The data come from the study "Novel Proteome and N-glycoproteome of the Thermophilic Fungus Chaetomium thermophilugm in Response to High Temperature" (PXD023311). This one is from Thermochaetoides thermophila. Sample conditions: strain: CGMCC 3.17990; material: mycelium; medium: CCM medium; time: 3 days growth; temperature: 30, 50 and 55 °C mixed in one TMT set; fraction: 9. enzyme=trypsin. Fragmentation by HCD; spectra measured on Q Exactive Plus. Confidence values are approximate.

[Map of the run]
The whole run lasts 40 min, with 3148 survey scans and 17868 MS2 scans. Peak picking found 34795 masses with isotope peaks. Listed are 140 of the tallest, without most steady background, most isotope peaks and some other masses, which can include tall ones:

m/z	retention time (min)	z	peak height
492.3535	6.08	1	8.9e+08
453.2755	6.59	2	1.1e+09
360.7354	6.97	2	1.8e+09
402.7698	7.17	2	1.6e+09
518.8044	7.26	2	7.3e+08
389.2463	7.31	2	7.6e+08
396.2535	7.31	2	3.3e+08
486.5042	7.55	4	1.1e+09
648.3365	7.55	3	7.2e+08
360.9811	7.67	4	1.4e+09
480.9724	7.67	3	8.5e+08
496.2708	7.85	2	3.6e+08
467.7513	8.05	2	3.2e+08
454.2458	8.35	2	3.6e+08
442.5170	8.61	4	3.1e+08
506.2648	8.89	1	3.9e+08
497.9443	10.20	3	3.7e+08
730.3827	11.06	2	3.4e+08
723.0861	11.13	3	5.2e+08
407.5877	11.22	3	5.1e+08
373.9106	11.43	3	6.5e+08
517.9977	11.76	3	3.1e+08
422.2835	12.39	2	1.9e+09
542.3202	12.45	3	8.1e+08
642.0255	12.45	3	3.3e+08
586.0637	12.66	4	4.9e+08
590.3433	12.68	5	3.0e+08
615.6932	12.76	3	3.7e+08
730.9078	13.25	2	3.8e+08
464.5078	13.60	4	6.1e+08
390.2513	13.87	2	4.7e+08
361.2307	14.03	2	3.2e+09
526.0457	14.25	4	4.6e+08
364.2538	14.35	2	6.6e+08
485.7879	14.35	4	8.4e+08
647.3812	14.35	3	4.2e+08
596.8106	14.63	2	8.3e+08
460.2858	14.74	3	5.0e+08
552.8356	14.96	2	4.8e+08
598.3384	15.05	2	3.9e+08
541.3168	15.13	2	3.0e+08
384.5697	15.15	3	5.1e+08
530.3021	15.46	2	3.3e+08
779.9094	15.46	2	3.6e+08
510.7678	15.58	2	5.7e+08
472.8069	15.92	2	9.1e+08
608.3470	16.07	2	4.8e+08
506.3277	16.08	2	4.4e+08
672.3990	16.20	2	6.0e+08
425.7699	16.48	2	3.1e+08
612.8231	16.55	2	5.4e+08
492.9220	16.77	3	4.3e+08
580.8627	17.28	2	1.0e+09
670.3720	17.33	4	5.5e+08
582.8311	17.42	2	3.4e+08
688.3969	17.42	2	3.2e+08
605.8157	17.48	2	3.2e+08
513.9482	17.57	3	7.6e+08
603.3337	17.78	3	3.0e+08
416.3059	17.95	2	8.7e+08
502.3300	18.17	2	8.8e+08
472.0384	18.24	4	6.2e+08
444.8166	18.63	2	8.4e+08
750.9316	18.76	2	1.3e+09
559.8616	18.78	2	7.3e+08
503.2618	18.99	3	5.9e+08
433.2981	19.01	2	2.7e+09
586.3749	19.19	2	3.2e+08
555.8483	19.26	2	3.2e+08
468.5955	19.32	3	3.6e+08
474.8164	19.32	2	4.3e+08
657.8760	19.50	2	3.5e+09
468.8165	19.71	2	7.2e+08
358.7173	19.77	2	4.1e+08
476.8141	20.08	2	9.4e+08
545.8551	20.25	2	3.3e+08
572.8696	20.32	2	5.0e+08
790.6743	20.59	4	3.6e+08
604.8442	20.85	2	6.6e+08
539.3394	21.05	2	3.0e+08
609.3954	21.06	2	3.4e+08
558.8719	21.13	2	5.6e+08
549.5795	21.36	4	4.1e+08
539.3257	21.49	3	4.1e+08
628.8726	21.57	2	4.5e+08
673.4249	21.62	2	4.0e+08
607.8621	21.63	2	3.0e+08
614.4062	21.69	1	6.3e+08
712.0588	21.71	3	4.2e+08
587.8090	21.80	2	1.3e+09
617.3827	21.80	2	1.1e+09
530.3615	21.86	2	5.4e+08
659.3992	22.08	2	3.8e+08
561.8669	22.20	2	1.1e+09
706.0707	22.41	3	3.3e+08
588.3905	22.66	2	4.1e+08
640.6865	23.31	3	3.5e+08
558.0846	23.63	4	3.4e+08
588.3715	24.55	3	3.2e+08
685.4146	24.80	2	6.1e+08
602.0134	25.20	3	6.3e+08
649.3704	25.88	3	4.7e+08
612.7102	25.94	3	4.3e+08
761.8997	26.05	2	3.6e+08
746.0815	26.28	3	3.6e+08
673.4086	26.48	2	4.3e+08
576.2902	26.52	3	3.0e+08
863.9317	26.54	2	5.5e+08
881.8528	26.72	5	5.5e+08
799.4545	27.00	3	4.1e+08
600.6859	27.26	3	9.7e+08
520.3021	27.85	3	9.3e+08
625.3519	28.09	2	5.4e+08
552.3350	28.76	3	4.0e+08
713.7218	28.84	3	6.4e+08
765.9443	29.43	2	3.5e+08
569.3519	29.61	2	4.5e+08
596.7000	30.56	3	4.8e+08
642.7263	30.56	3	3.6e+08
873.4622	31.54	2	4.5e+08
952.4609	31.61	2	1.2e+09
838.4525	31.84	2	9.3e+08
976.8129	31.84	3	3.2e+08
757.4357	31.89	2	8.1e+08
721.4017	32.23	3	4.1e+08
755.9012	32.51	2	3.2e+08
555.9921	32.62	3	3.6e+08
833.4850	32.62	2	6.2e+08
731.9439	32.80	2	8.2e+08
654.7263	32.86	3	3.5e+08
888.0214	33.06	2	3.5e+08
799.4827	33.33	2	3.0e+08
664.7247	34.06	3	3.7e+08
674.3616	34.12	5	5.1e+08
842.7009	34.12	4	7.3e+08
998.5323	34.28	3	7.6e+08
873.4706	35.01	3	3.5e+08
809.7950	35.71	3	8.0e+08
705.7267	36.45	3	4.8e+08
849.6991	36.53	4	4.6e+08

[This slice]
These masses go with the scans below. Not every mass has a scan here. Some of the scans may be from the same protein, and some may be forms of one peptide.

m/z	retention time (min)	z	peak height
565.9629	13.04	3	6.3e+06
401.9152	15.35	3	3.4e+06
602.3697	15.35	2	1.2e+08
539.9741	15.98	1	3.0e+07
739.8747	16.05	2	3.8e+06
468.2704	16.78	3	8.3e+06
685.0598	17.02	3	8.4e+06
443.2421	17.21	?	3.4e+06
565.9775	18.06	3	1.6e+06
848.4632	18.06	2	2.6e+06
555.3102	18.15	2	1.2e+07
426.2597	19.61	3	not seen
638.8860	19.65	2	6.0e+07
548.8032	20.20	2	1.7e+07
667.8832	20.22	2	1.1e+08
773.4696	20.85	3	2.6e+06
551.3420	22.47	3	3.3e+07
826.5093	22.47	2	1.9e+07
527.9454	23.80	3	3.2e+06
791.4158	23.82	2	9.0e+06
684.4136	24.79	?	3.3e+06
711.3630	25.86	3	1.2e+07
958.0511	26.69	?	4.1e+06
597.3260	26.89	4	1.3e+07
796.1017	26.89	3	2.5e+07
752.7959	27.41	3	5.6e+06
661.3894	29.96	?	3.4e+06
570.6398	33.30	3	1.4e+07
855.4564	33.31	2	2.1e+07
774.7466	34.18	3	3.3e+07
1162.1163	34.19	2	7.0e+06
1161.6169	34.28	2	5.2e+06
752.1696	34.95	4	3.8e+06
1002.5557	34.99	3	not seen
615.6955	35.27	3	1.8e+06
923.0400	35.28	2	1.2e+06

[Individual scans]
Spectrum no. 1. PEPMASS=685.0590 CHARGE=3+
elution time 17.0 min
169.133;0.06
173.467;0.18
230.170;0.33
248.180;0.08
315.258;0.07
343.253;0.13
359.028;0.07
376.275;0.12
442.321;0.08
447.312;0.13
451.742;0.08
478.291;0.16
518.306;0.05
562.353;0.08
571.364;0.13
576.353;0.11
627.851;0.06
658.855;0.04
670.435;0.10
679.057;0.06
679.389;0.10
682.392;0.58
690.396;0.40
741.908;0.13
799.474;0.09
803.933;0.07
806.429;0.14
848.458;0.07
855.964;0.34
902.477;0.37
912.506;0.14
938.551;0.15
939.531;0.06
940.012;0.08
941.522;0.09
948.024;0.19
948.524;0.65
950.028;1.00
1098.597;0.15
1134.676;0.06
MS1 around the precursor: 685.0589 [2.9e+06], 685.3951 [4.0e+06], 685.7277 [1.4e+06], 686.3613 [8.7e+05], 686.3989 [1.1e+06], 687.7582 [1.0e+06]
Ion assignments: 376.275 y1 +K(tmt) | 447.312 y2 +A | 576.353 y3 +E | 690.396 y4 +N | 902.477 y6 +PD | 451.742 y6²⁺ | 1098.597 y8 +PV | 627.851 y9²⁺ +R | 741.908 y11²⁺ +VE | 806.429 y12²⁺ +E | 855.964 y13²⁺ +V | 343.253 b1 +(tmt)-L | 442.321 b2 +V | 571.364 b3 +E | 670.435 b4 +V | 799.474 b5 +E | 478.291 b6²⁺ +R | 682.392 b10²⁺ | 803.933 b12²⁺ +NE | 938.551 b6-NH3 | 518.306 b7-NH3²⁺ | 1134.676 b8-NH3 | 315.258 a1 | 679.057 p-H2O³⁺ | 679.389 p-NH3³⁺ | 230.170 cleaved tag
Candidates:
#1 (tmt)-LVEVERPVPDNEAK(tmt) | near certain, 99%
From: Uncharacterized protein (CTHT_0043070, G0SAQ0, Chaetomium thermophilum)

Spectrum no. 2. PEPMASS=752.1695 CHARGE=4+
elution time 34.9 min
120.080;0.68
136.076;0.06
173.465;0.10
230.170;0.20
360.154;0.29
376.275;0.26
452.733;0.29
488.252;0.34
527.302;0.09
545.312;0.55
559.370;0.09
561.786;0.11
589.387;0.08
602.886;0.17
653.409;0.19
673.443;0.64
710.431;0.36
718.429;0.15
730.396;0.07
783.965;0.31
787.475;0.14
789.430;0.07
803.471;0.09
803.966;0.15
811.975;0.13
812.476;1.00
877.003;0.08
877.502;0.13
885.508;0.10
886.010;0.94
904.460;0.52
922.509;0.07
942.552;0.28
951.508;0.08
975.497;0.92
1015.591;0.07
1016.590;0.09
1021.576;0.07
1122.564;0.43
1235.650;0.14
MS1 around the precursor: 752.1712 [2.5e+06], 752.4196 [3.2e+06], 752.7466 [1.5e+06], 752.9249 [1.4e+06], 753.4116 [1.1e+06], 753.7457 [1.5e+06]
Ion assignments: 376.275 y1 +K(tmt) | 673.443 y4 +PSL | 559.370 y6²⁺ +SK(tmt) | 602.886 y7²⁺ +S | 653.409 y8²⁺ +T | 710.431 y9²⁺ +N | 783.965 y10²⁺ +F | 812.476 y11²⁺ +G | 886.010 y12²⁺ +F | 942.552 y13²⁺ +L | 545.312 b3 +(tmt)-DIS | 789.430 b5 +PF | 904.460 b6 +D | 975.497 b7 +A | 1122.564 b8 +F | 1235.650 b9 +L | 803.471 y11-H2O²⁺ | 803.966 y11-NH3²⁺ | 877.003 y12-H2O²⁺ | 877.502 y12-NH3²⁺ | 527.302 b3-H2O | 360.154 int. PFD | 120.080 Imm-F | 230.170 cleaved tag
Candidates:
#1 (tmt)-DISPFDAFLFGFNTSSK(tmt)PSLK(tmt) | near certain, 99%
From: Isoamyl alcohol oxidase-like protein (CTHT_0064240, G0SEM1, Chaetomium thermophilum)

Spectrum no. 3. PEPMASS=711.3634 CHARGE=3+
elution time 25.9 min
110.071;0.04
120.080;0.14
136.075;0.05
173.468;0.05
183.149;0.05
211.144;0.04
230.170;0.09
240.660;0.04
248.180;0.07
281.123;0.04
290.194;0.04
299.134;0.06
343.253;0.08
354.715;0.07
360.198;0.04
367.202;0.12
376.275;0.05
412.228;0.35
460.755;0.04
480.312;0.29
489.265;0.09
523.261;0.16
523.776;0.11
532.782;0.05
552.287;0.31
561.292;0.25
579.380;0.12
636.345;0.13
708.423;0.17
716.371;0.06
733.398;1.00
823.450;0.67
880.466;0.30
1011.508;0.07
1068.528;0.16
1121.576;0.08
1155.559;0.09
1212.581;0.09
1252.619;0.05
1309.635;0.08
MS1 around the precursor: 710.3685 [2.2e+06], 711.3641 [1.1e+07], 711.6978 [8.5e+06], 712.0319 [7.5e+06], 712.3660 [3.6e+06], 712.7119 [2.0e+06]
Ion assignments: 360.198 y3 +QGR | 523.261 y4 +Y | 636.345 y5 +L | 733.398 y6 +P | 367.202 y6²⁺ | 880.466 y7 +F | 1011.508 y8 +M | 1068.528 y9 +G | 1155.559 y10 +S | 1212.581 y11 +G | 1309.635 y12 +P | 343.253 b1 +(tmt)-L | 480.312 b2 +H | 240.660 b2²⁺ | 579.380 b3 +V | 290.194 b3²⁺ | 708.423 b4 +E | 354.715 b4²⁺ | 823.450 b5 +D | 412.228 b5²⁺ | 460.755 b6²⁺ +P | 489.265 b7²⁺ +G | 532.782 b8²⁺ +S | 1121.576 b9 +G | 561.292 b9²⁺ | 1252.619 b10 +M | 716.371 y6-NH3 | 523.776 b8-H2O²⁺ | 552.287 b9-H2O²⁺ | 183.149 int. PL-CO | 211.144 int. PL | 299.134 int. PGSG | 110.071 Imm-H | 120.080 Imm-F | 136.075 Imm-Y | 230.170 cleaved tag
Candidates:
#1 (tmt)-LHVEDPGSGMFPLYQGR | near certain, 99%
From: Isoamyl alcohol oxidase-like protein (CTHT_0064240, G0SEM1, Chaetomium thermophilum)

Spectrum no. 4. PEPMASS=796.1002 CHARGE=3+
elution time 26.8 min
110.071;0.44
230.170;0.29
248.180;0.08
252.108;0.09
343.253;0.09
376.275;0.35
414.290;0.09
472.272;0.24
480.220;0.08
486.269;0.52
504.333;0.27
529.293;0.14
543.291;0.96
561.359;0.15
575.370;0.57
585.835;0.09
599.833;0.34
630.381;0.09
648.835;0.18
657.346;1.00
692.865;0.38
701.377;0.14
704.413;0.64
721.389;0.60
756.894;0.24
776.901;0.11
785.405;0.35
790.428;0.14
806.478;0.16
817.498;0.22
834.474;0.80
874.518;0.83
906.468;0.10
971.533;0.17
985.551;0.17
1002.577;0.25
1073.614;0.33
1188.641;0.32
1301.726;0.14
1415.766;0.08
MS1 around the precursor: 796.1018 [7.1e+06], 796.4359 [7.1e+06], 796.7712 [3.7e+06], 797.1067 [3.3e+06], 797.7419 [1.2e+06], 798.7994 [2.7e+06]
Ion assignments: 376.275 y1 +K(tmt) | 504.333 y2 +Q | 575.370 y3 +A | 704.413 y4 +E | 817.498 y5 +L | 874.518 y6 +G | 1002.577 y7 +Q | 1073.614 y8 +A | 1188.641 y9 +D | 1301.726 y10 +L | 1415.766 y11 +N | 343.253 b1 +(tmt)-L | 414.290 b2 +A | 561.359 b3 +F | 721.389 b4 +C(cam) | 834.474 b5 +I | 971.533 b6 +H | 486.269 b6²⁺ | 543.291 b7²⁺ +N | 599.833 b8²⁺ +L | 657.346 b9²⁺ +D | 692.865 b10²⁺ +A | 756.894 b11²⁺ +Q | 785.405 b12²⁺ +G | 906.468 b14²⁺ +LE | 985.551 y7-NH3 | 648.835 b9-NH3²⁺ | 806.478 a5 | 790.428 p-NH3³⁺ | 252.108 int. HN | 480.220 int. HNLD | 110.071 Imm-H | 230.170 cleaved tag
Candidates:
#1 (tmt)-LAFC(cam)IHNLDAQGLEAQK(tmt) | near certain, 99%
From: Putative chromatin structure remodeling complex protein (CTHT_0037900, G0S882, Chaetomium thermophilum)

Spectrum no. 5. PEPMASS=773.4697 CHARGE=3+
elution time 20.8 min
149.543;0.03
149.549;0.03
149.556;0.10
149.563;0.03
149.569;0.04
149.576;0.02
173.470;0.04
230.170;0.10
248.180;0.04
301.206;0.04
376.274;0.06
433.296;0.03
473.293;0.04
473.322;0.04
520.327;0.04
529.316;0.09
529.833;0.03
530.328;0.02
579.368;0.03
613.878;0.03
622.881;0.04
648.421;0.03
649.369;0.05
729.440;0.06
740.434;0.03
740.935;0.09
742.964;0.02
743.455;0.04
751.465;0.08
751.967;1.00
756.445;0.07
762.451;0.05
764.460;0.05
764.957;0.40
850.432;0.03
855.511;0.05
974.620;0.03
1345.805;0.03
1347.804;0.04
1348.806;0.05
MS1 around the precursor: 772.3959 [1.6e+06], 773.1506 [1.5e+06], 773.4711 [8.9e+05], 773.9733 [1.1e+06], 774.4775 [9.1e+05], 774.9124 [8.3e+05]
Ion assignments: 376.274 y1 +K(tmt) | 649.369 y3 +SE(cam) | 762.451 y4 +I | 473.293 b5²⁺ | 529.833 b6²⁺ +I | 579.368 b7²⁺ +V | 622.881 b8²⁺ +S | 729.440 b10²⁺ +VN | 613.878 b8-H2O²⁺ | 230.170 cleaved tag
Candidates:
#1 (tmt)-K(tmt)ATGEIVSVNVISE(cam)K(tmt) | likely, 75%
From: 60S ribosomal protein L20 (CTHT_0056900, G0SCE2, Chaetomium thermophilum), if the peptide is right

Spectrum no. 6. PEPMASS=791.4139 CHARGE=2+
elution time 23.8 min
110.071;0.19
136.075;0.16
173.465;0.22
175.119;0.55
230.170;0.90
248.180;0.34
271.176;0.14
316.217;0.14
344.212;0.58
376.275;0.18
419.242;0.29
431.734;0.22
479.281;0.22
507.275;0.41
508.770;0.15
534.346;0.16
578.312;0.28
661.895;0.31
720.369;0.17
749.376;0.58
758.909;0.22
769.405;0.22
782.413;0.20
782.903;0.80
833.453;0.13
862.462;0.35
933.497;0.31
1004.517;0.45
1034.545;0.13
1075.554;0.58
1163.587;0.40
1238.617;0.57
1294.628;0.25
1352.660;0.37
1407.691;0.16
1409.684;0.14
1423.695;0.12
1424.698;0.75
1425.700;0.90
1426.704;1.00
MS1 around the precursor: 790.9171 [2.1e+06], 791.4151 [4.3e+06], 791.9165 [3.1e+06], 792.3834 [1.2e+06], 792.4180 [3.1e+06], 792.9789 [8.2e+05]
Ion assignments: 175.119 y1 +R | 419.242 y3 +MI | 720.369 y6 +ATE | 833.453 y7 +I | 1004.517 y9 +GN | 1075.554 y10 +A | 1238.617 y11 +Y | 344.212 b1 +(tmt)-N | 507.275 b2 +Y | 578.312 b3 +A | 749.376 b5 +GN | 862.462 b6 +I | 933.497 b7 +A | 1034.545 b8 +T | 1163.587 b9 +E | 1294.628 b10 +M | 271.176 y2-NH3 | 316.217 a1 | 479.281 a2 | 782.413 p-H2O²⁺ | 782.903 p-NH3²⁺ | 136.075 Imm-Y | 230.170 cleaved tag
Candidates:
#1 (tmt)-NYAGNIATEMIR | near certain, 99%
From: Importin N-terminal domain-containing protein (CTHT_0068110, G0SGZ5, Chaetomium thermophilum)

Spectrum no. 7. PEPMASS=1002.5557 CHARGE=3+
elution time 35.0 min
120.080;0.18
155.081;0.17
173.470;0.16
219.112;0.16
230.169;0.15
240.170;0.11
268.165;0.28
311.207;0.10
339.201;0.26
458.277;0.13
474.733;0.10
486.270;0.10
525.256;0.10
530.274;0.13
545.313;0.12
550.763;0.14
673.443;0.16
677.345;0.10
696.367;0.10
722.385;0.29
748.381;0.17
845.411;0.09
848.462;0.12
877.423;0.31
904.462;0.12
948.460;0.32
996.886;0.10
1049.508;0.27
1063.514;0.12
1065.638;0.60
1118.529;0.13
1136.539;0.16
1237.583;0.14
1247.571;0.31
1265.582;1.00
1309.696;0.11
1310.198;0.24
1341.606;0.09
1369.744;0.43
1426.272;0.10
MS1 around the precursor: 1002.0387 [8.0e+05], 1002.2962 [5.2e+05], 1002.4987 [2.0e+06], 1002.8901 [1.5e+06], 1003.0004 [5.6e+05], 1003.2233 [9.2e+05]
Same neutral mass as scan 2, in a different charge state and at about the same time. The peaks in common include scan 2's b3, b6 and y4.
Ion assignments: 673.443 y4 | 458.277 b2 +(tmt)-DI | 545.313 b3 +S | 904.462 b6 +PFD | 996.886 p-NH3³⁺ | 120.080 Imm-F | 230.169 cleaved tag
Candidates:
#1 (tmt)-DISPFDAFLFGFNTSSK(tmt)PSLK(tmt) | toss-up, 60%
From: Isoamyl alcohol oxidase-like protein (CTHT_0064240, G0SEM1, Chaetomium thermophilum), if the peptide is right

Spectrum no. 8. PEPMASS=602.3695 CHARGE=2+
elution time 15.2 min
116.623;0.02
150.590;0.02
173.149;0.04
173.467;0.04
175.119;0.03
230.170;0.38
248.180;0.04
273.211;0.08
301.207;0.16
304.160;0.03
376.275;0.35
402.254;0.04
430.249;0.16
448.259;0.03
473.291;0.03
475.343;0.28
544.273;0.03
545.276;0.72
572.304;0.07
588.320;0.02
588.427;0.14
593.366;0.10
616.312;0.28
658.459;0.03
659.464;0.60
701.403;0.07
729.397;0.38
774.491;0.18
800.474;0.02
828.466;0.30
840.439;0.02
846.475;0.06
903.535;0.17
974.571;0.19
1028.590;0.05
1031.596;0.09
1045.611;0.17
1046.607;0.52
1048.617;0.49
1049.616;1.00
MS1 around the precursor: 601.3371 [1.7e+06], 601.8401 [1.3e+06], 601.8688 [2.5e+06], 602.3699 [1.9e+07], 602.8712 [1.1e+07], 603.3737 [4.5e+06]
Ion assignments: 376.275 y1 +K(tmt) | 475.343 y2 +V | 588.427 y3 +I | 659.464 y4 +A | 774.491 y5 +D | 903.535 y6 +E | 301.207 b1 +(tmt)-A | 430.249 b2 +E | 545.276 b3 +D | 616.312 b4 +A | 729.397 b5 +I | 828.466 b6 +V | 273.211 a1 | 402.254 a2 | 588.320 a4 | 701.403 a5 | 800.474 a6 | 593.366 p-H2O²⁺ | 230.170 cleaved tag
Candidates:
#1 (tmt)-AEDAIVK(tmt) | near certain, 99%
From: Thiamine thiazole synthase (CTHT_0017160, G0S2G6, Chaetomium thermophilum)

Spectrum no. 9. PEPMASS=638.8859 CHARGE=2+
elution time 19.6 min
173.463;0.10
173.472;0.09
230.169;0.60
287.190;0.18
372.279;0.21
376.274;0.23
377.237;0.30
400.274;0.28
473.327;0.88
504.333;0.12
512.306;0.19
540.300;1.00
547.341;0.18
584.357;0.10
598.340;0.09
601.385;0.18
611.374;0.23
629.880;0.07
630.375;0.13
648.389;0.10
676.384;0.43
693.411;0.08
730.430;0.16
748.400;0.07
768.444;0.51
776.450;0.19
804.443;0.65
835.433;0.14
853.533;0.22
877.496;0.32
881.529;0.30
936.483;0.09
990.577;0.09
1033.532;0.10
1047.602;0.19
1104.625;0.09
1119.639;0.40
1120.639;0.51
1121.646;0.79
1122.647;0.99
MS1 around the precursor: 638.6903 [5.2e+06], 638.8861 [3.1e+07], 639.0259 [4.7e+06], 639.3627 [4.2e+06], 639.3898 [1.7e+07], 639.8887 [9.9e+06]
Ion assignments: 376.274 y1 +K(tmt) | 473.327 y2 +P | 601.385 y3 +Q | 730.430 y4 +E | 877.496 y5 +F | 990.577 y6 +I | 287.190 b1 +(tmt)-G | 400.274 b2 +I | 547.341 b3 +F | 676.384 b4 +E | 804.443 b5 +Q | 584.357 y3-NH3 | 372.279 a2 | 648.389 a4 | 776.450 a5 | 629.880 p-H2O²⁺ | 630.375 p-NH3²⁺ | 230.169 cleaved tag
Candidates:
#1 (tmt)-GIFEQPK(tmt) | near certain, 99%
From: Histone H1 (CTHT_0017090, G0S2F9, Chaetomium thermophilum)

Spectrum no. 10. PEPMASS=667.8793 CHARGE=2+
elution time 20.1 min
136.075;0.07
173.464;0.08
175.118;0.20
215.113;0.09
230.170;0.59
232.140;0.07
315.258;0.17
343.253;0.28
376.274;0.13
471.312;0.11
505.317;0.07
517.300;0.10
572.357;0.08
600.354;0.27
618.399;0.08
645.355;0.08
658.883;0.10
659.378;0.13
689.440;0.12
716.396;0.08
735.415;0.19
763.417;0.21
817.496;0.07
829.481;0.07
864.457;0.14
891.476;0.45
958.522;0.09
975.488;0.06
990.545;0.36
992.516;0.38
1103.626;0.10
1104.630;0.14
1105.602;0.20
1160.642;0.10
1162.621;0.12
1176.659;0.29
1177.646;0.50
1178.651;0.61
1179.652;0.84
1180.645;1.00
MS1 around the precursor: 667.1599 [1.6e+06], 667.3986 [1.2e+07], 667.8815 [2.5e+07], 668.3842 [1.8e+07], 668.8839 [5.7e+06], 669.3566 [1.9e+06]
Ion assignments: 175.118 y1 +R | 232.140 y2 +G | 735.415 y6 | 864.457 y7 +E | 992.516 y8 +Q | 343.253 b1 +(tmt)-L | 471.312 b2 +Q | 600.354 b3 +E | 763.417 b4 +Y | 891.476 b5 +Q | 990.545 b6 +V | 1103.626 b7 +I | 1160.642 b8 +G | 215.113 y2-NH3 | 975.488 y8-NH3 | 315.258 a1 | 658.883 p-H2O²⁺ | 136.075 Imm-Y | 230.170 cleaved tag
Candidates:
#1 (tmt)-LQEYQVIGR | very likely, 90%
From: 60S ribosomal protein L20 (CTHT_0056900, G0SCE2, Chaetomium thermophilum)

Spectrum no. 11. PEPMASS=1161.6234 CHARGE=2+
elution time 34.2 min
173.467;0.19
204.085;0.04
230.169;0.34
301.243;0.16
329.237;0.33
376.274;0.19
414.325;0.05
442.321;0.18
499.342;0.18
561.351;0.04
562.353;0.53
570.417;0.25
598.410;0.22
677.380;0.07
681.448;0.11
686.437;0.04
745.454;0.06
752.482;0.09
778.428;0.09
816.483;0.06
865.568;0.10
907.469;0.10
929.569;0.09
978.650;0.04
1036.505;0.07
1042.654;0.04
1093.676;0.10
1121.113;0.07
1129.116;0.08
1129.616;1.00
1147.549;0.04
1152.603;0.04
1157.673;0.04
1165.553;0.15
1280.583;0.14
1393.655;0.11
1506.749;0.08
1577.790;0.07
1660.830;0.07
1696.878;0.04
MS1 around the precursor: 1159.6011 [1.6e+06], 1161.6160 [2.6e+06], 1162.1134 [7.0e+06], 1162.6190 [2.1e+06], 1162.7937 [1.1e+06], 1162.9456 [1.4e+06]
Ion assignments: 376.274 y1 +K(tmt) | 562.353 y2 +W | 677.380 y3 +D | 778.428 y4 +T | 907.469 y5 +E | 1036.505 y6 +E | 1165.553 y7 +E | 1280.583 y8 +D | 1393.655 y9 +L | 1506.749 y10 +L | 1577.790 y11 +A | 329.237 b1 +(tmt)-V | 442.321 b2 +L | 499.342 b3 +G | 598.410 b4 +V | 816.483 b6 +M(ox)A | 929.569 b7 +L | 1042.654 b8 +L | 1157.673 b9 +D | 1147.549 y7-H2O | 1660.830 y12-CH4SO | 681.448 b5-CH4SO | 752.482 b6-CH4SO | 865.568 b7-CH4SO | 978.650 b8-CH4SO | 1093.676 b9-CH4SO | 1696.878 b14-CH4SO | 301.243 a1 | 414.325 a2 | 570.417 a4 | 1129.616 p-CH4SO²⁺ | 1152.603 p-H2O²⁺ | 230.169 cleaved tag
Candidates:
#1 (tmt)-VLGVM(ox)ALLDEEETDWK(tmt) | very likely, 90%
From: Inorganic pyrophosphatase (CTHT_0054290, G0SBP3, Chaetomium thermophilum)

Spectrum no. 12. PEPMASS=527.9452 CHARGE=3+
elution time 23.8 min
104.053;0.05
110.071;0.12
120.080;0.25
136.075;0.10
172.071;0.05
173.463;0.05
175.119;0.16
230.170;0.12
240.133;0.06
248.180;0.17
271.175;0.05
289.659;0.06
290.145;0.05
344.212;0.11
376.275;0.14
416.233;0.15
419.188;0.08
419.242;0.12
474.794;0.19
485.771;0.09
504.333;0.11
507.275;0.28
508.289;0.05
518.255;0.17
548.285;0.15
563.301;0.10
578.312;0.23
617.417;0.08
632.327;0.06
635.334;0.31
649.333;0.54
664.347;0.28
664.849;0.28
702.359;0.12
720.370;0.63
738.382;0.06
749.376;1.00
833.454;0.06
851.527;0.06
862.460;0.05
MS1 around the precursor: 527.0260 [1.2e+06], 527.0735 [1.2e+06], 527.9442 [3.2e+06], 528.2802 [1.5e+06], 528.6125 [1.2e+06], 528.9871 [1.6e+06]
The same neutral mass as scan 6, in a different charge state and at about the same time. The peaks in common include that scan's b2, b3, b5, b6, y1, y3, y6 and y7.
Ion assignments: 175.119 y1 +R | 419.242 y3 +MI | 548.285 y4 +E | 649.333 y5 +T | 720.370 y6 +A | 833.454 y7 +I | 344.212 b1 +(tmt)-N | 507.275 b2 +Y | 578.312 b3 +A | 635.334 b4 +G | 749.376 b5 +N | 862.460 b6 +I | 271.175 y2-NH3 | 702.359 y6-H2O | 172.071 int. GN | 104.053 Imm-M | 136.075 Imm-Y | 230.170 cleaved tag
Candidates:
#1 (tmt)-NYAGNIATEMIR | near certain, 99%
From: Importin N-terminal domain-containing protein (CTHT_0068110, G0SGZ5, Chaetomium thermophilum)

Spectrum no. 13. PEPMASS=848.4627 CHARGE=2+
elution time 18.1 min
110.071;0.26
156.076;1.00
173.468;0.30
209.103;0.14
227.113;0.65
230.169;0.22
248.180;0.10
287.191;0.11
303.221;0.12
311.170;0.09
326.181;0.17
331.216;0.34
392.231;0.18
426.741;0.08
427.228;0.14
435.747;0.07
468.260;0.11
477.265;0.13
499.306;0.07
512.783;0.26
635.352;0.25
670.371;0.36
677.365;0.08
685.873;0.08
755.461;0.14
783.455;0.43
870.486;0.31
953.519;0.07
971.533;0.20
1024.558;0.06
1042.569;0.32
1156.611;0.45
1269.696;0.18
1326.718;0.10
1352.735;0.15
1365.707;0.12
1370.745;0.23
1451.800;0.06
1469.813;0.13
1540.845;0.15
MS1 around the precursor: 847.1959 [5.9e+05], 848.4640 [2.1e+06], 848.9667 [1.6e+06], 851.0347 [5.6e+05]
Ion assignments: 156.076 y1 +H | 227.113 y2 +A | 326.181 y3 +V | 427.228 y4 +T | 1365.707 y14 | 331.216 b1 +(tmt)-T | 499.306 b3 +PA | 670.371 b5 +GN | 783.455 b6 +I | 870.486 b7 +S | 971.533 b8 +T | 1042.569 b9 +A | 1156.611 b10 +N | 1269.696 b11 +L | 1370.745 b12 +T | 1469.813 b13 +V | 1540.845 b14 +A | 209.103 y2-H2O | 953.519 b8-H2O | 1024.558 b9-H2O | 1352.735 b12-H2O | 1451.800 b13-H2O | 303.221 a1 | 755.461 a6 | 110.071 Imm-H | 230.169 cleaved tag
Candidates:
#1 (tmt)-TPAGNISTANLTVAH | near certain, 99%
From: Inorganic pyrophosphatase (CTHT_0054290, G0SBP3, Chaetomium thermophilum)

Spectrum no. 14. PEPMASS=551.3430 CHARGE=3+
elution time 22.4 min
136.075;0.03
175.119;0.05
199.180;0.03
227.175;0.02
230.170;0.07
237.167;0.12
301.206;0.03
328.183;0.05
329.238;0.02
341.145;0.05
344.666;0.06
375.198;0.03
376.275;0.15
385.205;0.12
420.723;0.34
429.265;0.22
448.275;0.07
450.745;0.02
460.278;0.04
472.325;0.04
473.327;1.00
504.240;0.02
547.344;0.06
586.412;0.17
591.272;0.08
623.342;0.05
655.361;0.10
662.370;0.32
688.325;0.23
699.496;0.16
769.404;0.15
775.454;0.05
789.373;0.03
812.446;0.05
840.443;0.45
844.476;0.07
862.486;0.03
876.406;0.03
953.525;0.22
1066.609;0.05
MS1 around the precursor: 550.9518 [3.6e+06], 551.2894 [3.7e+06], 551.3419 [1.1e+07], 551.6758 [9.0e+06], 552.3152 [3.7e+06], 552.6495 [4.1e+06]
Ion assignments: 376.275 y1 +K(tmt) | 473.327 y2 +P | 237.167 y2²⁺ | 586.412 y3 +L | 699.496 y4 +I | 301.206 b1 +(tmt)-A | 429.265 b2 +Q | 655.361 b4 +PE | 769.404 b5 +N | 840.443 b6 +A | 953.525 b7 +I | 1066.609 b8 +I | 812.446 a6 | 199.180 int. II-CO | 227.175 int. II | 341.145 int. PEN | 230.170 cleaved tag
Candidates:
#1 (tmt)-AQPENAIILPK(tmt) | near certain, 99%
From: Mitochondrial import inner membrane translocase subunit TIM50 (CTHT_0074700, G0SI68, Chaetomium thermophilum)

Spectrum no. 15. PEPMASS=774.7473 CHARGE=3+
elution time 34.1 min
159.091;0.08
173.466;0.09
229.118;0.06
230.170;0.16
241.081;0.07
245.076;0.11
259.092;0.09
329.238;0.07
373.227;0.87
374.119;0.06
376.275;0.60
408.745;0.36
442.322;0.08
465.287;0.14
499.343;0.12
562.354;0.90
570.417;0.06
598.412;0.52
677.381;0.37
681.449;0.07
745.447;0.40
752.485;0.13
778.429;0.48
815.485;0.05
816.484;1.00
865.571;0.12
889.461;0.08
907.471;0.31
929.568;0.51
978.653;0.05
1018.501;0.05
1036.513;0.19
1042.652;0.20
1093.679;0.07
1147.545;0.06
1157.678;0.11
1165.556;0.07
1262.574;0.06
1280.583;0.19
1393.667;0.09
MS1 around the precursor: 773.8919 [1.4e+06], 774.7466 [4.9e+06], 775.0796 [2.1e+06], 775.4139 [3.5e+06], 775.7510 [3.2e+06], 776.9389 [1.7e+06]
The same neutral mass as scan 11, at another charge and at about the same time. The peaks in common include scan 11's y2, y3, y4, y5, y6, y7, y8 and y9.
Ion assignments: 376.275 y1 +K(tmt) | 562.354 y2 +W | 677.381 y3 +D | 778.429 y4 +T | 907.471 y5 +E | 1036.513 y6 +E | 1165.556 y7 +E | 1280.583 y8 +D | 1393.667 y9 +L | 329.238 b1 +(tmt)-V | 442.322 b2 +L | 499.343 b3 +G | 598.412 b4 +V | 745.447 b5 +M(ox) | 816.484 b6 +A | 929.568 b7 +L | 1042.652 b8 +L | 1157.678 b9 +D | 889.461 y5-H2O | 1018.501 y6-H2O | 1147.545 y7-H2O | 1262.574 y8-H2O | 681.449 b5-CH4SO | 752.485 b6-CH4SO | 865.571 b7-CH4SO | 978.653 b8-CH4SO | 1093.679 b9-CH4SO | 570.417 a4 | 229.118 int. LD | 241.081 int. EE-H2O | 245.076 int. DE | 259.092 int. EE | 374.119 int. DEE | 159.091 Imm-W | 230.170 cleaved tag
Candidates:
#1 (tmt)-VLGVM(ox)ALLDEEETDWK(tmt) | near certain, 99%
From: Inorganic pyrophosphatase (CTHT_0054290, G0SBP3, Chaetomium thermophilum)

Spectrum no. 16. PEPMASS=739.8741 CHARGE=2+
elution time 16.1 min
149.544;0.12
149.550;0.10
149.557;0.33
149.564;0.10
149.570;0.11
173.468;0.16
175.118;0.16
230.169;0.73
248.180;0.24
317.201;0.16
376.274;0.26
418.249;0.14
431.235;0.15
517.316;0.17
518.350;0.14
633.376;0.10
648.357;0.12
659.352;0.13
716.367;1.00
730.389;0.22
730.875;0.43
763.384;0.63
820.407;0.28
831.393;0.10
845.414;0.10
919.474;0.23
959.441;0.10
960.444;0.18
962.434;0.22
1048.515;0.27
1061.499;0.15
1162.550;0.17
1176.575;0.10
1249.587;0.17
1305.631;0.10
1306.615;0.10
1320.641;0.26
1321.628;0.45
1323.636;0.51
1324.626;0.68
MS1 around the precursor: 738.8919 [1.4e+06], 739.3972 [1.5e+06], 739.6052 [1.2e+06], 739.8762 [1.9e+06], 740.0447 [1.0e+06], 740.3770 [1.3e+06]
Ion assignments: 175.118 y1 +R | 431.235 y4 +QAG | 659.352 y6 +VE | 716.367 y7 +G | 831.393 y8 +D | 962.434 y9 +M | 1061.499 y10 +V | 1162.550 y11 +T | 317.201 b1 +(tmt)-S | 418.249 b2 +T | 517.316 b3 +V | 648.357 b4 +M | 763.384 b5 +D | 820.407 b6 +G | 919.474 b7 +V | 1048.515 b8 +E | 1176.575 b9 +Q | 730.875 p-H2O²⁺ | 230.169 cleaved tag
Candidates:
#1 (tmt)-STVMDGVEQAGR | near certain, 99%
From: Senescence domain-containing protein (CTHT_0037910, G0S883, Chaetomium thermophilum)

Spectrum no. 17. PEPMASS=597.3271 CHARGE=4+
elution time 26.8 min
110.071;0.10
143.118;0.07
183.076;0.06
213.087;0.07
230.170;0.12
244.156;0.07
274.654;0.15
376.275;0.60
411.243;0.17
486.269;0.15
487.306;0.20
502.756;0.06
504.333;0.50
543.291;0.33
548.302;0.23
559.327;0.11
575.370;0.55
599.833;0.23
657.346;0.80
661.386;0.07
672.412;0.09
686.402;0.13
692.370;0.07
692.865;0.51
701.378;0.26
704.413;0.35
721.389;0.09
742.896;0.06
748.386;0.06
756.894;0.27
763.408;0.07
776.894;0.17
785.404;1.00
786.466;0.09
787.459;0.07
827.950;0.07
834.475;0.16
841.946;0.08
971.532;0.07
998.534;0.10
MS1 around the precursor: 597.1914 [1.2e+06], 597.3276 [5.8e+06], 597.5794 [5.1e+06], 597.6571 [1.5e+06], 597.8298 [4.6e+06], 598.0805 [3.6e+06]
Same neutral mass as scan 4, at another charge and at about the same time. The peaks in common include scan 4's b9²⁺, b10²⁺, b11²⁺, b12²⁺, y1, y2, y3 and y4.
Ion assignments: 376.275 y1 +K(tmt) | 504.333 y2 +Q | 575.370 y3 +A | 704.413 y4 +E | 721.389 b4 | 834.475 b5 +I | 971.532 b6 +H | 486.269 b6²⁺ | 543.291 b7²⁺ +N | 599.833 b8²⁺ +L | 657.346 b9²⁺ +D | 692.865 b10²⁺ +A | 756.894 b11²⁺ +Q | 785.404 b12²⁺ +G | 841.946 b13²⁺ +L | 487.306 y2-NH3 | 244.156 y2-NH3²⁺ | 686.402 y4-H2O | 748.386 b11-NH3²⁺ | 776.894 b12-NH3²⁺ | 110.071 Imm-H | 230.170 cleaved tag
Candidates:
#1 (tmt)-LAFC(cam)IHNLDAQGLEAQK(tmt) | near certain, 99%
From: Putative chromatin structure remodeling complex protein (CTHT_0037900, G0S882, Chaetomium thermophilum)

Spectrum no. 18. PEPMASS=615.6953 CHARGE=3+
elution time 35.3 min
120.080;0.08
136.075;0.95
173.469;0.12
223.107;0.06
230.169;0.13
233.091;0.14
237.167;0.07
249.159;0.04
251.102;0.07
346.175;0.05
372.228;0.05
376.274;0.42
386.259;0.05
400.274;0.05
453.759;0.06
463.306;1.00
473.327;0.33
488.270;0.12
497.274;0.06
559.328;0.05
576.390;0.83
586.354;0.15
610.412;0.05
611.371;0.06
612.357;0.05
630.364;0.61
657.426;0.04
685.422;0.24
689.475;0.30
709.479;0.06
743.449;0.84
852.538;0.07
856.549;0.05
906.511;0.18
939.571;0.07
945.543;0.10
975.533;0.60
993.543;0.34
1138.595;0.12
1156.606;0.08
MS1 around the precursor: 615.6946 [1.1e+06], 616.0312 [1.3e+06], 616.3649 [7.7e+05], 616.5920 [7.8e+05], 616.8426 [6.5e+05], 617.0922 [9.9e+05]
Ion assignments: 376.274 y1 +K(tmt) | 463.306 y2 +S | 576.390 y3 +L | 689.475 y4 +L | 852.538 y5 +Y | 939.571 y6 +S | 559.328 b3 +(tmt)-ELS | 630.364 b4 +A | 743.449 b5 +I | 906.511 b6 +Y | 993.543 b7 +S | 1156.606 b8 +Y | 612.357 b4-H2O | 975.533 b7-H2O | 1138.595 b8-H2O | 223.107 int. YS-CO | 233.091 int. YS-H2O | 251.102 int. YS | 136.075 Imm-Y | 230.169 cleaved tag
Candidates:
#1 (tmt)-ELSAIYSYLLSK(tmt) | near certain, 99%
From: Cyclin-like domain-containing protein (CTHT_0038670, G0S8N0, Chaetomium thermophilum)

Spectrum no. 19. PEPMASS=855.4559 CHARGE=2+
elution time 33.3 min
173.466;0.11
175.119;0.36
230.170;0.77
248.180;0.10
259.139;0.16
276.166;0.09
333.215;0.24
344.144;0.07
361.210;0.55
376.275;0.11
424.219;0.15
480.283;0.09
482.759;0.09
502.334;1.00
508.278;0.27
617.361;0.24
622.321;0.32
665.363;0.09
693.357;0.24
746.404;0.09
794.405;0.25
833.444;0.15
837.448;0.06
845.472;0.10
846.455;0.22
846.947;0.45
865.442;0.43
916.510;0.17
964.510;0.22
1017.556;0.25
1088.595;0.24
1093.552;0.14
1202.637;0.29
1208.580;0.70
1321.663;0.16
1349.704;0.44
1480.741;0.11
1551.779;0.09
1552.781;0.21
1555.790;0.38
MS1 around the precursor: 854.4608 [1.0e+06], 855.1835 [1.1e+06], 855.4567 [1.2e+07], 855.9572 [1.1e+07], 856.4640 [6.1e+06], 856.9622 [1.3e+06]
Ion assignments: 175.119 y1 +R | 276.166 y2 +T | 502.334 y4 +LI | 617.361 y5 +D | 746.404 y6 +E | 845.472 y7 +V | 916.510 y8 +A | 1017.556 y9 +T | 1088.595 y10 +A | 1202.637 y11 +N | 1349.704 y12 +F | 361.210 b1 +(tmt)-M | 508.278 b2 +F | 622.321 b3 +N | 693.357 b4 +A | 794.405 b5 +T | 865.442 b6 +A | 964.510 b7 +V | 1093.552 b8 +E | 1208.580 b9 +D | 1321.663 b10 +L | 259.139 y2-NH3 | 333.215 a1 | 480.283 a2 | 665.363 a4 | 837.448 a6 | 846.455 p-H2O²⁺ | 846.947 p-NH3²⁺ | 344.144 int. VED | 230.170 cleaved tag
Candidates:
#1 (tmt)-MFNATAVEDLITR | near certain, 99%
From: Thiamine thiazole synthase (CTHT_0017160, G0S2G6, Chaetomium thermophilum)

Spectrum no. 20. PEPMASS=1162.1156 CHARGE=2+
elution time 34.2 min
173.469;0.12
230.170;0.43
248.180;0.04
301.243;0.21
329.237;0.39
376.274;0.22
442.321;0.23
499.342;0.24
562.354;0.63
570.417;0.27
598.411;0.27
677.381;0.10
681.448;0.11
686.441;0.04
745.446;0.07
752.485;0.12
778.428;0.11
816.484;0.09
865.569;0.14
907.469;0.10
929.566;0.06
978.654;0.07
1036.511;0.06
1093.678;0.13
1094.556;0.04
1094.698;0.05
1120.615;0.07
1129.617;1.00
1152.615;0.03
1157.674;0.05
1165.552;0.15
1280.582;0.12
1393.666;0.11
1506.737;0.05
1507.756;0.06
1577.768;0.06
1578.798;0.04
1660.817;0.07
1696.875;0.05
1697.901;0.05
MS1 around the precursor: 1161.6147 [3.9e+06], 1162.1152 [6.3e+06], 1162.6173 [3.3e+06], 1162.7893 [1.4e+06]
Ion assignments: 376.274 y1 +K(tmt) | 562.354 y2 +W | 677.381 y3 +D | 778.428 y4 +T | 907.469 y5 +E | 1036.511 y6 +E | 1165.552 y7 +E | 1280.582 y8 +D | 1393.666 y9 +L | 1506.737 y10 +L | 329.237 b1 +(tmt)-V | 442.321 b2 +L | 499.342 b3 +G | 598.411 b4 +V | 745.446 b5 +M(ox) | 816.484 b6 +A | 929.566 b7 +L | 1157.674 b9 +LD | 1660.817 y12-CH4SO | 681.448 b5-CH4SO | 752.485 b6-CH4SO | 865.569 b7-CH4SO | 978.654 b8-CH4SO | 1093.678 b9-CH4SO | 1696.875 b14-CH4SO | 301.243 a1 | 570.417 a4 | 1129.617 p-CH4SO²⁺ | 1152.615 p-H2O²⁺ | 230.170 cleaved tag
Candidates:
#1 (tmt)-VLGVM(ox)ALLDEEETDWK(tmt) selected as M+1 | near certain, 99%
From: Inorganic pyrophosphatase (CTHT_0054290, G0SBP3, Chaetomium thermophilum)

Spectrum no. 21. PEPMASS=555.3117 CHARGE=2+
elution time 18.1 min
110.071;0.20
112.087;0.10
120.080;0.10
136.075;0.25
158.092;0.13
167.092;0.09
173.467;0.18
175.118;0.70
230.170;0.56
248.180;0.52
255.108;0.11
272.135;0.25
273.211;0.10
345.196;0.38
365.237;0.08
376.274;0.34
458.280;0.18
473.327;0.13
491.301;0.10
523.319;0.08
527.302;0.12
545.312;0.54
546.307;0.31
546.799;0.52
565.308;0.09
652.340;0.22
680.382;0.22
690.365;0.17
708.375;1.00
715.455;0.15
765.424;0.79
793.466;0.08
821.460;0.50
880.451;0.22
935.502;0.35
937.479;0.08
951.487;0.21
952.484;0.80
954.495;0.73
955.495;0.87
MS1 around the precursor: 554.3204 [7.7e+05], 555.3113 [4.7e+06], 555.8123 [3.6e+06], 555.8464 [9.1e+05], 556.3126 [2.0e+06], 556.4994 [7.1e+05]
Ion assignments: 175.118 y1 +R | 565.308 y4 +YLN | 652.340 y5 +S | 765.424 y6 +L | 345.196 b1 +(tmt)-D | 458.280 b2 +L | 545.312 b3 +S | 708.375 b4 +Y | 821.460 b5 +L | 935.502 b6 +N | 158.092 y1-NH3 | 272.135 y2-NH3 | 527.302 b3-H2O | 690.365 b4-H2O | 680.382 a4 | 793.466 a5 | 546.307 p-H2O²⁺ | 546.799 p-NH3²⁺ | 112.087 Imm-R-NH3 | 136.075 Imm-Y | 230.170 cleaved tag
Candidates:
#1 (tmt)-DLSYLNR | near certain, 99%
From: Mitochondrial import inner membrane translocase subunit TIM50 (CTHT_0074700, G0SI68, Chaetomium thermophilum)

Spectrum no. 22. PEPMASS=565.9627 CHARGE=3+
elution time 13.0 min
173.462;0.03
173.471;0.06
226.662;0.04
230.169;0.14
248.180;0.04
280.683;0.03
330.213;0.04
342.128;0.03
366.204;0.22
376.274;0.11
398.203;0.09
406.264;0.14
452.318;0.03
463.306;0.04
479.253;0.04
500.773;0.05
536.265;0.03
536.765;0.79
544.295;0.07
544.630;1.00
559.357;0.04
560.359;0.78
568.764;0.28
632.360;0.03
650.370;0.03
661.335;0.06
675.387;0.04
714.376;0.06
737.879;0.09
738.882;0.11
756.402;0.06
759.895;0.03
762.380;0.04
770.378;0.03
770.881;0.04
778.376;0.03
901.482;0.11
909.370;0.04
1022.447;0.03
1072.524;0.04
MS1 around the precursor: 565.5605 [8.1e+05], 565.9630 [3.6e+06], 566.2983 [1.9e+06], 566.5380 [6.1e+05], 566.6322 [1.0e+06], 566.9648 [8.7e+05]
Ion assignments: 376.274 y1 +K(tmt) | 463.306 y2 +S | 560.359 y3 +P | 280.683 y3²⁺ | 675.387 y4 +D | 901.482 y6 +PE | 398.203 b4²⁺ | 568.764 b7²⁺ +PED | 778.376 b4-NH3 | 1072.524 b7-CH4SO | 544.630 p-CH4SO³⁺ | 342.128 int. DPE | 230.169 cleaved tag
Candidates:
#1 (tmt)-M(ox)FRDPEDPSK(tmt) | near certain, 99%
From: Putative chromatin structure remodeling complex protein (CTHT_0037900, G0S882, Chaetomium thermophilum)

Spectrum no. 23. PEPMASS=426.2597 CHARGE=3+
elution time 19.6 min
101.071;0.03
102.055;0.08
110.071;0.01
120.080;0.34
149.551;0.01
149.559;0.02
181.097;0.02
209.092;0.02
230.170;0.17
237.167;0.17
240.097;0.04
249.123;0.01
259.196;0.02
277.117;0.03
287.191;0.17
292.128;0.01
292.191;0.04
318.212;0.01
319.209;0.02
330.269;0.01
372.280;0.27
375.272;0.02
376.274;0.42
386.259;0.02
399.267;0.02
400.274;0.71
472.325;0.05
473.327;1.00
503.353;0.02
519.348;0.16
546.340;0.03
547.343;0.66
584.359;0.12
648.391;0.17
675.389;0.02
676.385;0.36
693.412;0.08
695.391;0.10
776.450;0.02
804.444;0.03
Same neutral mass as scan 9, at another charge and at about the same time. The peaks in common include scan 9's b1, b2, b3, b4, b5, y1 and y2.
Ion assignments: 376.274 y1 +K(tmt) | 473.327 y2 +P | 237.167 y2²⁺ | 287.191 b1 +(tmt)-G | 400.274 b2 +I | 547.343 b3 +F | 676.385 b4 +E | 804.444 b5 +Q | 584.359 y3-NH3 | 259.196 a1 | 372.280 a2 | 519.348 a3 | 648.391 a4 | 776.450 a5 | 249.123 int. FE-CO | 277.117 int. FE | 101.071 Imm-Q | 102.055 Imm-E | 120.080 Imm-F | 230.170 cleaved tag
Candidates:
#1 (tmt)-GIFEQPK(tmt) | near certain, 99%
From: Histone H1 (CTHT_0017090, G0S2F9, Chaetomium thermophilum)

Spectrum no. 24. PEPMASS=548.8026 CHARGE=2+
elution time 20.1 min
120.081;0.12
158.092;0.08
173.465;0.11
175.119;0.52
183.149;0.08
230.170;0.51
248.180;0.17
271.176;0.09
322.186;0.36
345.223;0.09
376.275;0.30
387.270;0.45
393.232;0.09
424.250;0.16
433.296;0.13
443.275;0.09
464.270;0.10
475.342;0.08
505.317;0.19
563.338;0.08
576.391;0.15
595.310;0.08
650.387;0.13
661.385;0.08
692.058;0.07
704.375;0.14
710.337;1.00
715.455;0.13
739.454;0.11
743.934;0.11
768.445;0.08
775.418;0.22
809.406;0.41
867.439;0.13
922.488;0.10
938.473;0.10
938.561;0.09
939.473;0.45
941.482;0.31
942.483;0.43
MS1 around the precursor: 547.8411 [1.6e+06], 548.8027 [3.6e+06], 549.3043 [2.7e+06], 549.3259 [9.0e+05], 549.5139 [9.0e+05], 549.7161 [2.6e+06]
Ion assignments: 175.119 y1 +R | 387.270 y3 +VI | 704.375 y6 +AMD | 393.232 b1 +(tmt)-Y | 464.270 b2 +A | 595.310 b3 +M | 710.337 b4 +D | 809.406 b5 +V | 922.488 b6 +I | 158.092 y1-NH3 | 271.176 y2-NH3 | 230.170 cleaved tag
Candidates:
#1 (tmt)-YAMDVIR | near certain, 99%
From: Inorganic pyrophosphatase (CTHT_0054290, G0SBP3, Chaetomium thermophilum)

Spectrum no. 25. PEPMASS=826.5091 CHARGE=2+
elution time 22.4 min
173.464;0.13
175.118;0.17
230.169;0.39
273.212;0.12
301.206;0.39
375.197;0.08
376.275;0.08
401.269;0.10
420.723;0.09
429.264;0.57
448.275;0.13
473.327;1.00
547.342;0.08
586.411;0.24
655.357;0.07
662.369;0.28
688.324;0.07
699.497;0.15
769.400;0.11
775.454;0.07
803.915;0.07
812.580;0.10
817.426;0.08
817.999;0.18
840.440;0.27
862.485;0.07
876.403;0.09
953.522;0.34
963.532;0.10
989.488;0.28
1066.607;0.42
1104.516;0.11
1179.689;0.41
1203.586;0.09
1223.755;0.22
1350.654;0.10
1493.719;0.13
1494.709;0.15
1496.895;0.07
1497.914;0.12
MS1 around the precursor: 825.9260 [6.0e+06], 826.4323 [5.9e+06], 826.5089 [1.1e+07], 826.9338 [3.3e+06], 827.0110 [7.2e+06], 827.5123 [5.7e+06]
The same neutral mass as scan 14, at another charge and at about the same time. Recurring here: that scan's b5, b6, b7, b8, y1, y2, y3 and y4.
Ion assignments: 376.275 y1 +K(tmt) | 473.327 y2 +P | 586.411 y3 +L | 699.497 y4 +I | 812.580 y5 +I | 1223.755 y9 | 301.206 b1 +(tmt)-A | 429.264 b2 +Q | 655.357 b4 +PE | 769.400 b5 +N | 840.440 b6 +A | 953.522 b7 +I | 1066.607 b8 +I | 1179.689 b9 +L | 273.212 a1 | 401.269 a2 | 817.999 p-NH3²⁺ | 230.169 cleaved tag
Candidates:
#1 (tmt)-AQPENAIILPK(tmt) | near certain, 99%
From: Mitochondrial import inner membrane translocase subunit TIM50 (CTHT_0074700, G0SI68, Chaetomium thermophilum)

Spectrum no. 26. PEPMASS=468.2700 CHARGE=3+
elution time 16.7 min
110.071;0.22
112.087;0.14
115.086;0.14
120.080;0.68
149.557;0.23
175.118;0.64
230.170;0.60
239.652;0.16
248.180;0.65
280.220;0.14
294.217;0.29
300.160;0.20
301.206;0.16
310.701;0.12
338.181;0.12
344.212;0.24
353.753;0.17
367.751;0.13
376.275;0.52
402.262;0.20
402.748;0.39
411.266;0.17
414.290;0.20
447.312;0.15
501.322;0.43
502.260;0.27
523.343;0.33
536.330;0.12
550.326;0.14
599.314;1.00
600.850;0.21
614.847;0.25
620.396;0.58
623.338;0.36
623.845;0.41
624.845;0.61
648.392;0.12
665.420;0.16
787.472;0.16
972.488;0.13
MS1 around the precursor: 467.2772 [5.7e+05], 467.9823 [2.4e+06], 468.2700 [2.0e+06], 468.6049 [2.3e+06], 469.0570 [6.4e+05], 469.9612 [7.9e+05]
Ion assignments: 175.118 y1 +R | 502.260 y4 +PTE | 599.314 y5 +P | 300.160 y5²⁺ | 301.206 b1 +(tmt)-A | 414.290 b2 +I | 501.322 b3 +S | 648.392 b4 +F | 402.748 b5²⁺ +R | 550.326 b8²⁺ +PPT | 614.847 b9²⁺ +E | 972.488 y8-NH3 | 787.472 b5-NH3 | 620.396 a4 | 112.087 Imm-R-NH3 | 120.080 Imm-F | 230.170 cleaved tag
Candidates:
#1 (tmt)-AISFRPPTER | near certain, 99%
From: Uncharacterized protein (CTHT_0043070, G0SAQ0, Chaetomium thermophilum)

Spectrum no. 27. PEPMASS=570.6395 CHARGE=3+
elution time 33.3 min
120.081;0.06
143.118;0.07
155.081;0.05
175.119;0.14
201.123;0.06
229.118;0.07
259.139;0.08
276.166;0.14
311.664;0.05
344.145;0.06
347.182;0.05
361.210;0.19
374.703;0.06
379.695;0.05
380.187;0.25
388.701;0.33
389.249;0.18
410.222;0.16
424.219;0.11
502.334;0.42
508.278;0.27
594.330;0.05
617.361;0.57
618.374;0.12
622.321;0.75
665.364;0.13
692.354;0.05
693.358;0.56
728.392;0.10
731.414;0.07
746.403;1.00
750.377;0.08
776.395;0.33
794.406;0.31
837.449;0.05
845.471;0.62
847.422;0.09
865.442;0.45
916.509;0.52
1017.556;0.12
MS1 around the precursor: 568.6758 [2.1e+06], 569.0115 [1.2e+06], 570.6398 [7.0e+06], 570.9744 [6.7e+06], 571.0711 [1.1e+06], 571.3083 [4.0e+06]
Same neutral mass as scan 19, in a different charge state and at about the same time. Shared peaks include scan 19's y1, y2, y4, y5, y6, y7, y8 and y9.
Ion assignments: 175.119 y1 +R | 276.166 y2 +T | 389.249 y3 +I | 502.334 y4 +L | 617.361 y5 +D | 746.403 y6 +E | 845.471 y7 +V | 916.509 y8 +A | 1017.556 y9 +T | 361.210 b1 +(tmt)-M | 508.278 b2 +F | 622.321 b3 +N | 693.358 b4 +A | 794.406 b5 +T | 865.442 b6 +A | 259.139 y2-NH3 | 728.392 y6-H2O | 776.395 b5-H2O | 594.330 a3 | 665.364 a4 | 837.449 a6 | 201.123 int. VE-CO | 229.118 int. VE | 344.145 int. VED | 120.081 Imm-F
Candidates:
#1 (tmt)-MFNATAVEDLITR | near certain, 99%
From: Thiamine thiazole synthase (CTHT_0017160, G0S2G6, Chaetomium thermophilum)

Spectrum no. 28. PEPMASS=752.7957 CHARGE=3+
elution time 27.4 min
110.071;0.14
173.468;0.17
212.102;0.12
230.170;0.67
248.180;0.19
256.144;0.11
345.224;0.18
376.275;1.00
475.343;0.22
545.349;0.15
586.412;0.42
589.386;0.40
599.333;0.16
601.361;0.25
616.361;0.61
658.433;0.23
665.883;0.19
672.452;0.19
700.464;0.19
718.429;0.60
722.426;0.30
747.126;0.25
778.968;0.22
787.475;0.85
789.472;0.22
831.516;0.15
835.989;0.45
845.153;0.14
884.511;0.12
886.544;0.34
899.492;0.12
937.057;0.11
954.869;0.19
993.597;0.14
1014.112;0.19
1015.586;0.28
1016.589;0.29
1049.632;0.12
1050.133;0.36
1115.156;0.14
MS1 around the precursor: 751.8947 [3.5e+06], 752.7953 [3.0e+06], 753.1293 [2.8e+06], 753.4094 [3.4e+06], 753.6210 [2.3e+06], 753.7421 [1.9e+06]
Ion assignments: 376.275 y1 +K(tmt) | 586.412 y3 +PI | 601.361 b6²⁺ | 665.883 b7²⁺ +E | 722.426 b8²⁺ +L | 778.968 b9²⁺ +L | 835.989 b10²⁺ +N | 884.511 b11²⁺ +P | 747.126 p-NH3³⁺ | 230.170 cleaved tag
Candidates:
#1 (tmt)-LE(cam)ISK(tmt)DELLNPIK(tmt) | long shot, 35%
#2 (tmt)-LEISK(tmt)D(cam)ELLNPIK(tmt) | long shot, 35%
The fragments leave the site open.
From: Inorganic pyrophosphatase (CTHT_0054290, G0SBP3, Chaetomium thermophilum), if the peptide is right

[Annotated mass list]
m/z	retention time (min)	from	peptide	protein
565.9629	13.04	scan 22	(tmt)-M(ox)FRDPEDPSK(tmt)	Putative chromatin structure remodeling complex protein (G0S882)
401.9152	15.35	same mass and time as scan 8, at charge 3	(tmt)-AEDAIVK(tmt)	Thiamine thiazole synthase (G0S2G6)
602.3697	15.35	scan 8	(tmt)-AEDAIVK(tmt)	Thiamine thiazole synthase (G0S2G6)
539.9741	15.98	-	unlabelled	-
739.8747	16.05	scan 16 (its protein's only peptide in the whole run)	(tmt)-STVMDGVEQAGR	Senescence domain-containing protein (G0S883) (rests on one peptide)
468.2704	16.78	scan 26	(tmt)-AISFRPPTER	Uncharacterized protein (G0SAQ0)
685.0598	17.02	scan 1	(tmt)-LVEVERPVPDNEAK(tmt)	Uncharacterized protein (G0SAQ0)
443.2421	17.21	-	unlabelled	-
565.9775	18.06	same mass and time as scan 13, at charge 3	(tmt)-TPAGNISTANLTVAH	Inorganic pyrophosphatase (G0SBP3)
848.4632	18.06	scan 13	(tmt)-TPAGNISTANLTVAH	Inorganic pyrophosphatase (G0SBP3)
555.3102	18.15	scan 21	(tmt)-DLSYLNR	Mitochondrial import inner membrane translocase subunit TIM50 (G0SI68)
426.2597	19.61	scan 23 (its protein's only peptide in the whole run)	(tmt)-GIFEQPK(tmt)	Histone H1 (G0S2F9) (rests on one peptide)
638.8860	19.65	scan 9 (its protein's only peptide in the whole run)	(tmt)-GIFEQPK(tmt)	Histone H1 (G0S2F9) (rests on one peptide)
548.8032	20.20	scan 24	(tmt)-YAMDVIR	Inorganic pyrophosphatase (G0SBP3)
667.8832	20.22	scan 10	(tmt)-LQEYQVIGR	60S ribosomal protein L20 (G0SCE2)
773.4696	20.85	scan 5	(tmt)-K(tmt)ATGEIVSVNVISE(cam)K(tmt) (uncertain)	60S ribosomal protein L20 (G0SCE2), if the peptide is right
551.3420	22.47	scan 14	(tmt)-AQPENAIILPK(tmt)	Mitochondrial import inner membrane translocase subunit TIM50 (G0SI68)
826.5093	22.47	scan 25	(tmt)-AQPENAIILPK(tmt)	Mitochondrial import inner membrane translocase subunit TIM50 (G0SI68)
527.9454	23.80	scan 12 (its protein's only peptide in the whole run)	(tmt)-NYAGNIATEMIR	Importin N-terminal domain-containing protein (G0SGZ5) (rests on one peptide)
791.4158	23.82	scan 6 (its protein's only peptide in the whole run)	(tmt)-NYAGNIATEMIR	Importin N-terminal domain-containing protein (G0SGZ5) (rests on one peptide)
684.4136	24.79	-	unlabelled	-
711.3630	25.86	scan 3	(tmt)-LHVEDPGSGMFPLYQGR	Isoamyl alcohol oxidase-like protein (G0SEM1)
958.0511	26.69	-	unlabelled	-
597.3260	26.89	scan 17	(tmt)-LAFC(cam)IHNLDAQGLEAQK(tmt)	Putative chromatin structure remodeling complex protein (G0S882)
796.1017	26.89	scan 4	(tmt)-LAFC(cam)IHNLDAQGLEAQK(tmt)	Putative chromatin structure remodeling complex protein (G0S882)
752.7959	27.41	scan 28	(tmt)-LE(cam)ISK(tmt)DELLNPIK(tmt) (only a guess)	Inorganic pyrophosphatase (G0SBP3), if the peptide is right
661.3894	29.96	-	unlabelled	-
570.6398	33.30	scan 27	(tmt)-MFNATAVEDLITR	Thiamine thiazole synthase (G0S2G6)
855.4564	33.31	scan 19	(tmt)-MFNATAVEDLITR	Thiamine thiazole synthase (G0S2G6)
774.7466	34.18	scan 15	(tmt)-VLGVM(ox)ALLDEEETDWK(tmt)	Inorganic pyrophosphatase (G0SBP3)
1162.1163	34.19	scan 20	(tmt)-VLGVM(ox)ALLDEEETDWK(tmt) selected as M+1	Inorganic pyrophosphatase (G0SBP3)
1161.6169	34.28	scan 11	(tmt)-VLGVM(ox)ALLDEEETDWK(tmt)	Inorganic pyrophosphatase (G0SBP3)
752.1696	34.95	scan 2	(tmt)-DISPFDAFLFGFNTSSK(tmt)PSLK(tmt)	Isoamyl alcohol oxidase-like protein (G0SEM1)
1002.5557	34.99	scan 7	(tmt)-DISPFDAFLFGFNTSSK(tmt)PSLK(tmt) (uncertain)	Isoamyl alcohol oxidase-like protein (G0SEM1), if the peptide is right
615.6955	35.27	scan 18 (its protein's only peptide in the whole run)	(tmt)-ELSAIYSYLLSK(tmt)	Cyclin-like domain-containing protein (G0S8N0) (rests on one peptide)
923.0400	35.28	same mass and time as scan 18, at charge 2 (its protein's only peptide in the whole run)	(tmt)-ELSAIYSYLLSK(tmt)	Cyclin-like domain-containing protein (G0S8N0) (rests on one peptide)

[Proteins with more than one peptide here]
- Scans 1 and 26: 2 peptides of Uncharacterized protein (CTHT_0043070, G0SAQ0, Chaetomium thermophilum). These scans cover residues 357-370 and 535-544 of its 612 residues.
- Scans 2 and 3: 2 peptides of Isoamyl alcohol oxidase-like protein (CTHT_0064240, G0SEM1, Chaetomium thermophilum). These scans cover residues 48-68 and 130-146 of its 627 residues. Scan 7 may belong here too.
- Scans 4, 17 and 22: 2 peptides of Putative chromatin structure remodeling complex protein (CTHT_0037900, G0S882, Chaetomium thermophilum). These scans cover residues 43-52 and 685-701 of its 819 residues.
- Scans 8, 19 and 27: 2 peptides of Thiamine thiazole synthase (CTHT_0017160, G0S2G6, Chaetomium thermophilum). These scans cover residues 178-190 and 268-274 of its 330 residues.
- Scans 11, 13, 15, 20 and 24: 3 peptides of Inorganic pyrophosphatase (CTHT_0054290, G0SBP3, Chaetomium thermophilum). These scans cover residues 238-253, 313-319 and 333-347 of its 386 residues. Scan 28 may belong here too.
- Scans 14, 21 and 25: 2 peptides of Mitochondrial import inner membrane translocase subunit TIM50 (CTHT_0074700, G0SI68, Chaetomium thermophilum). These scans cover residues 319-325 and 342-352 of its 525 residues.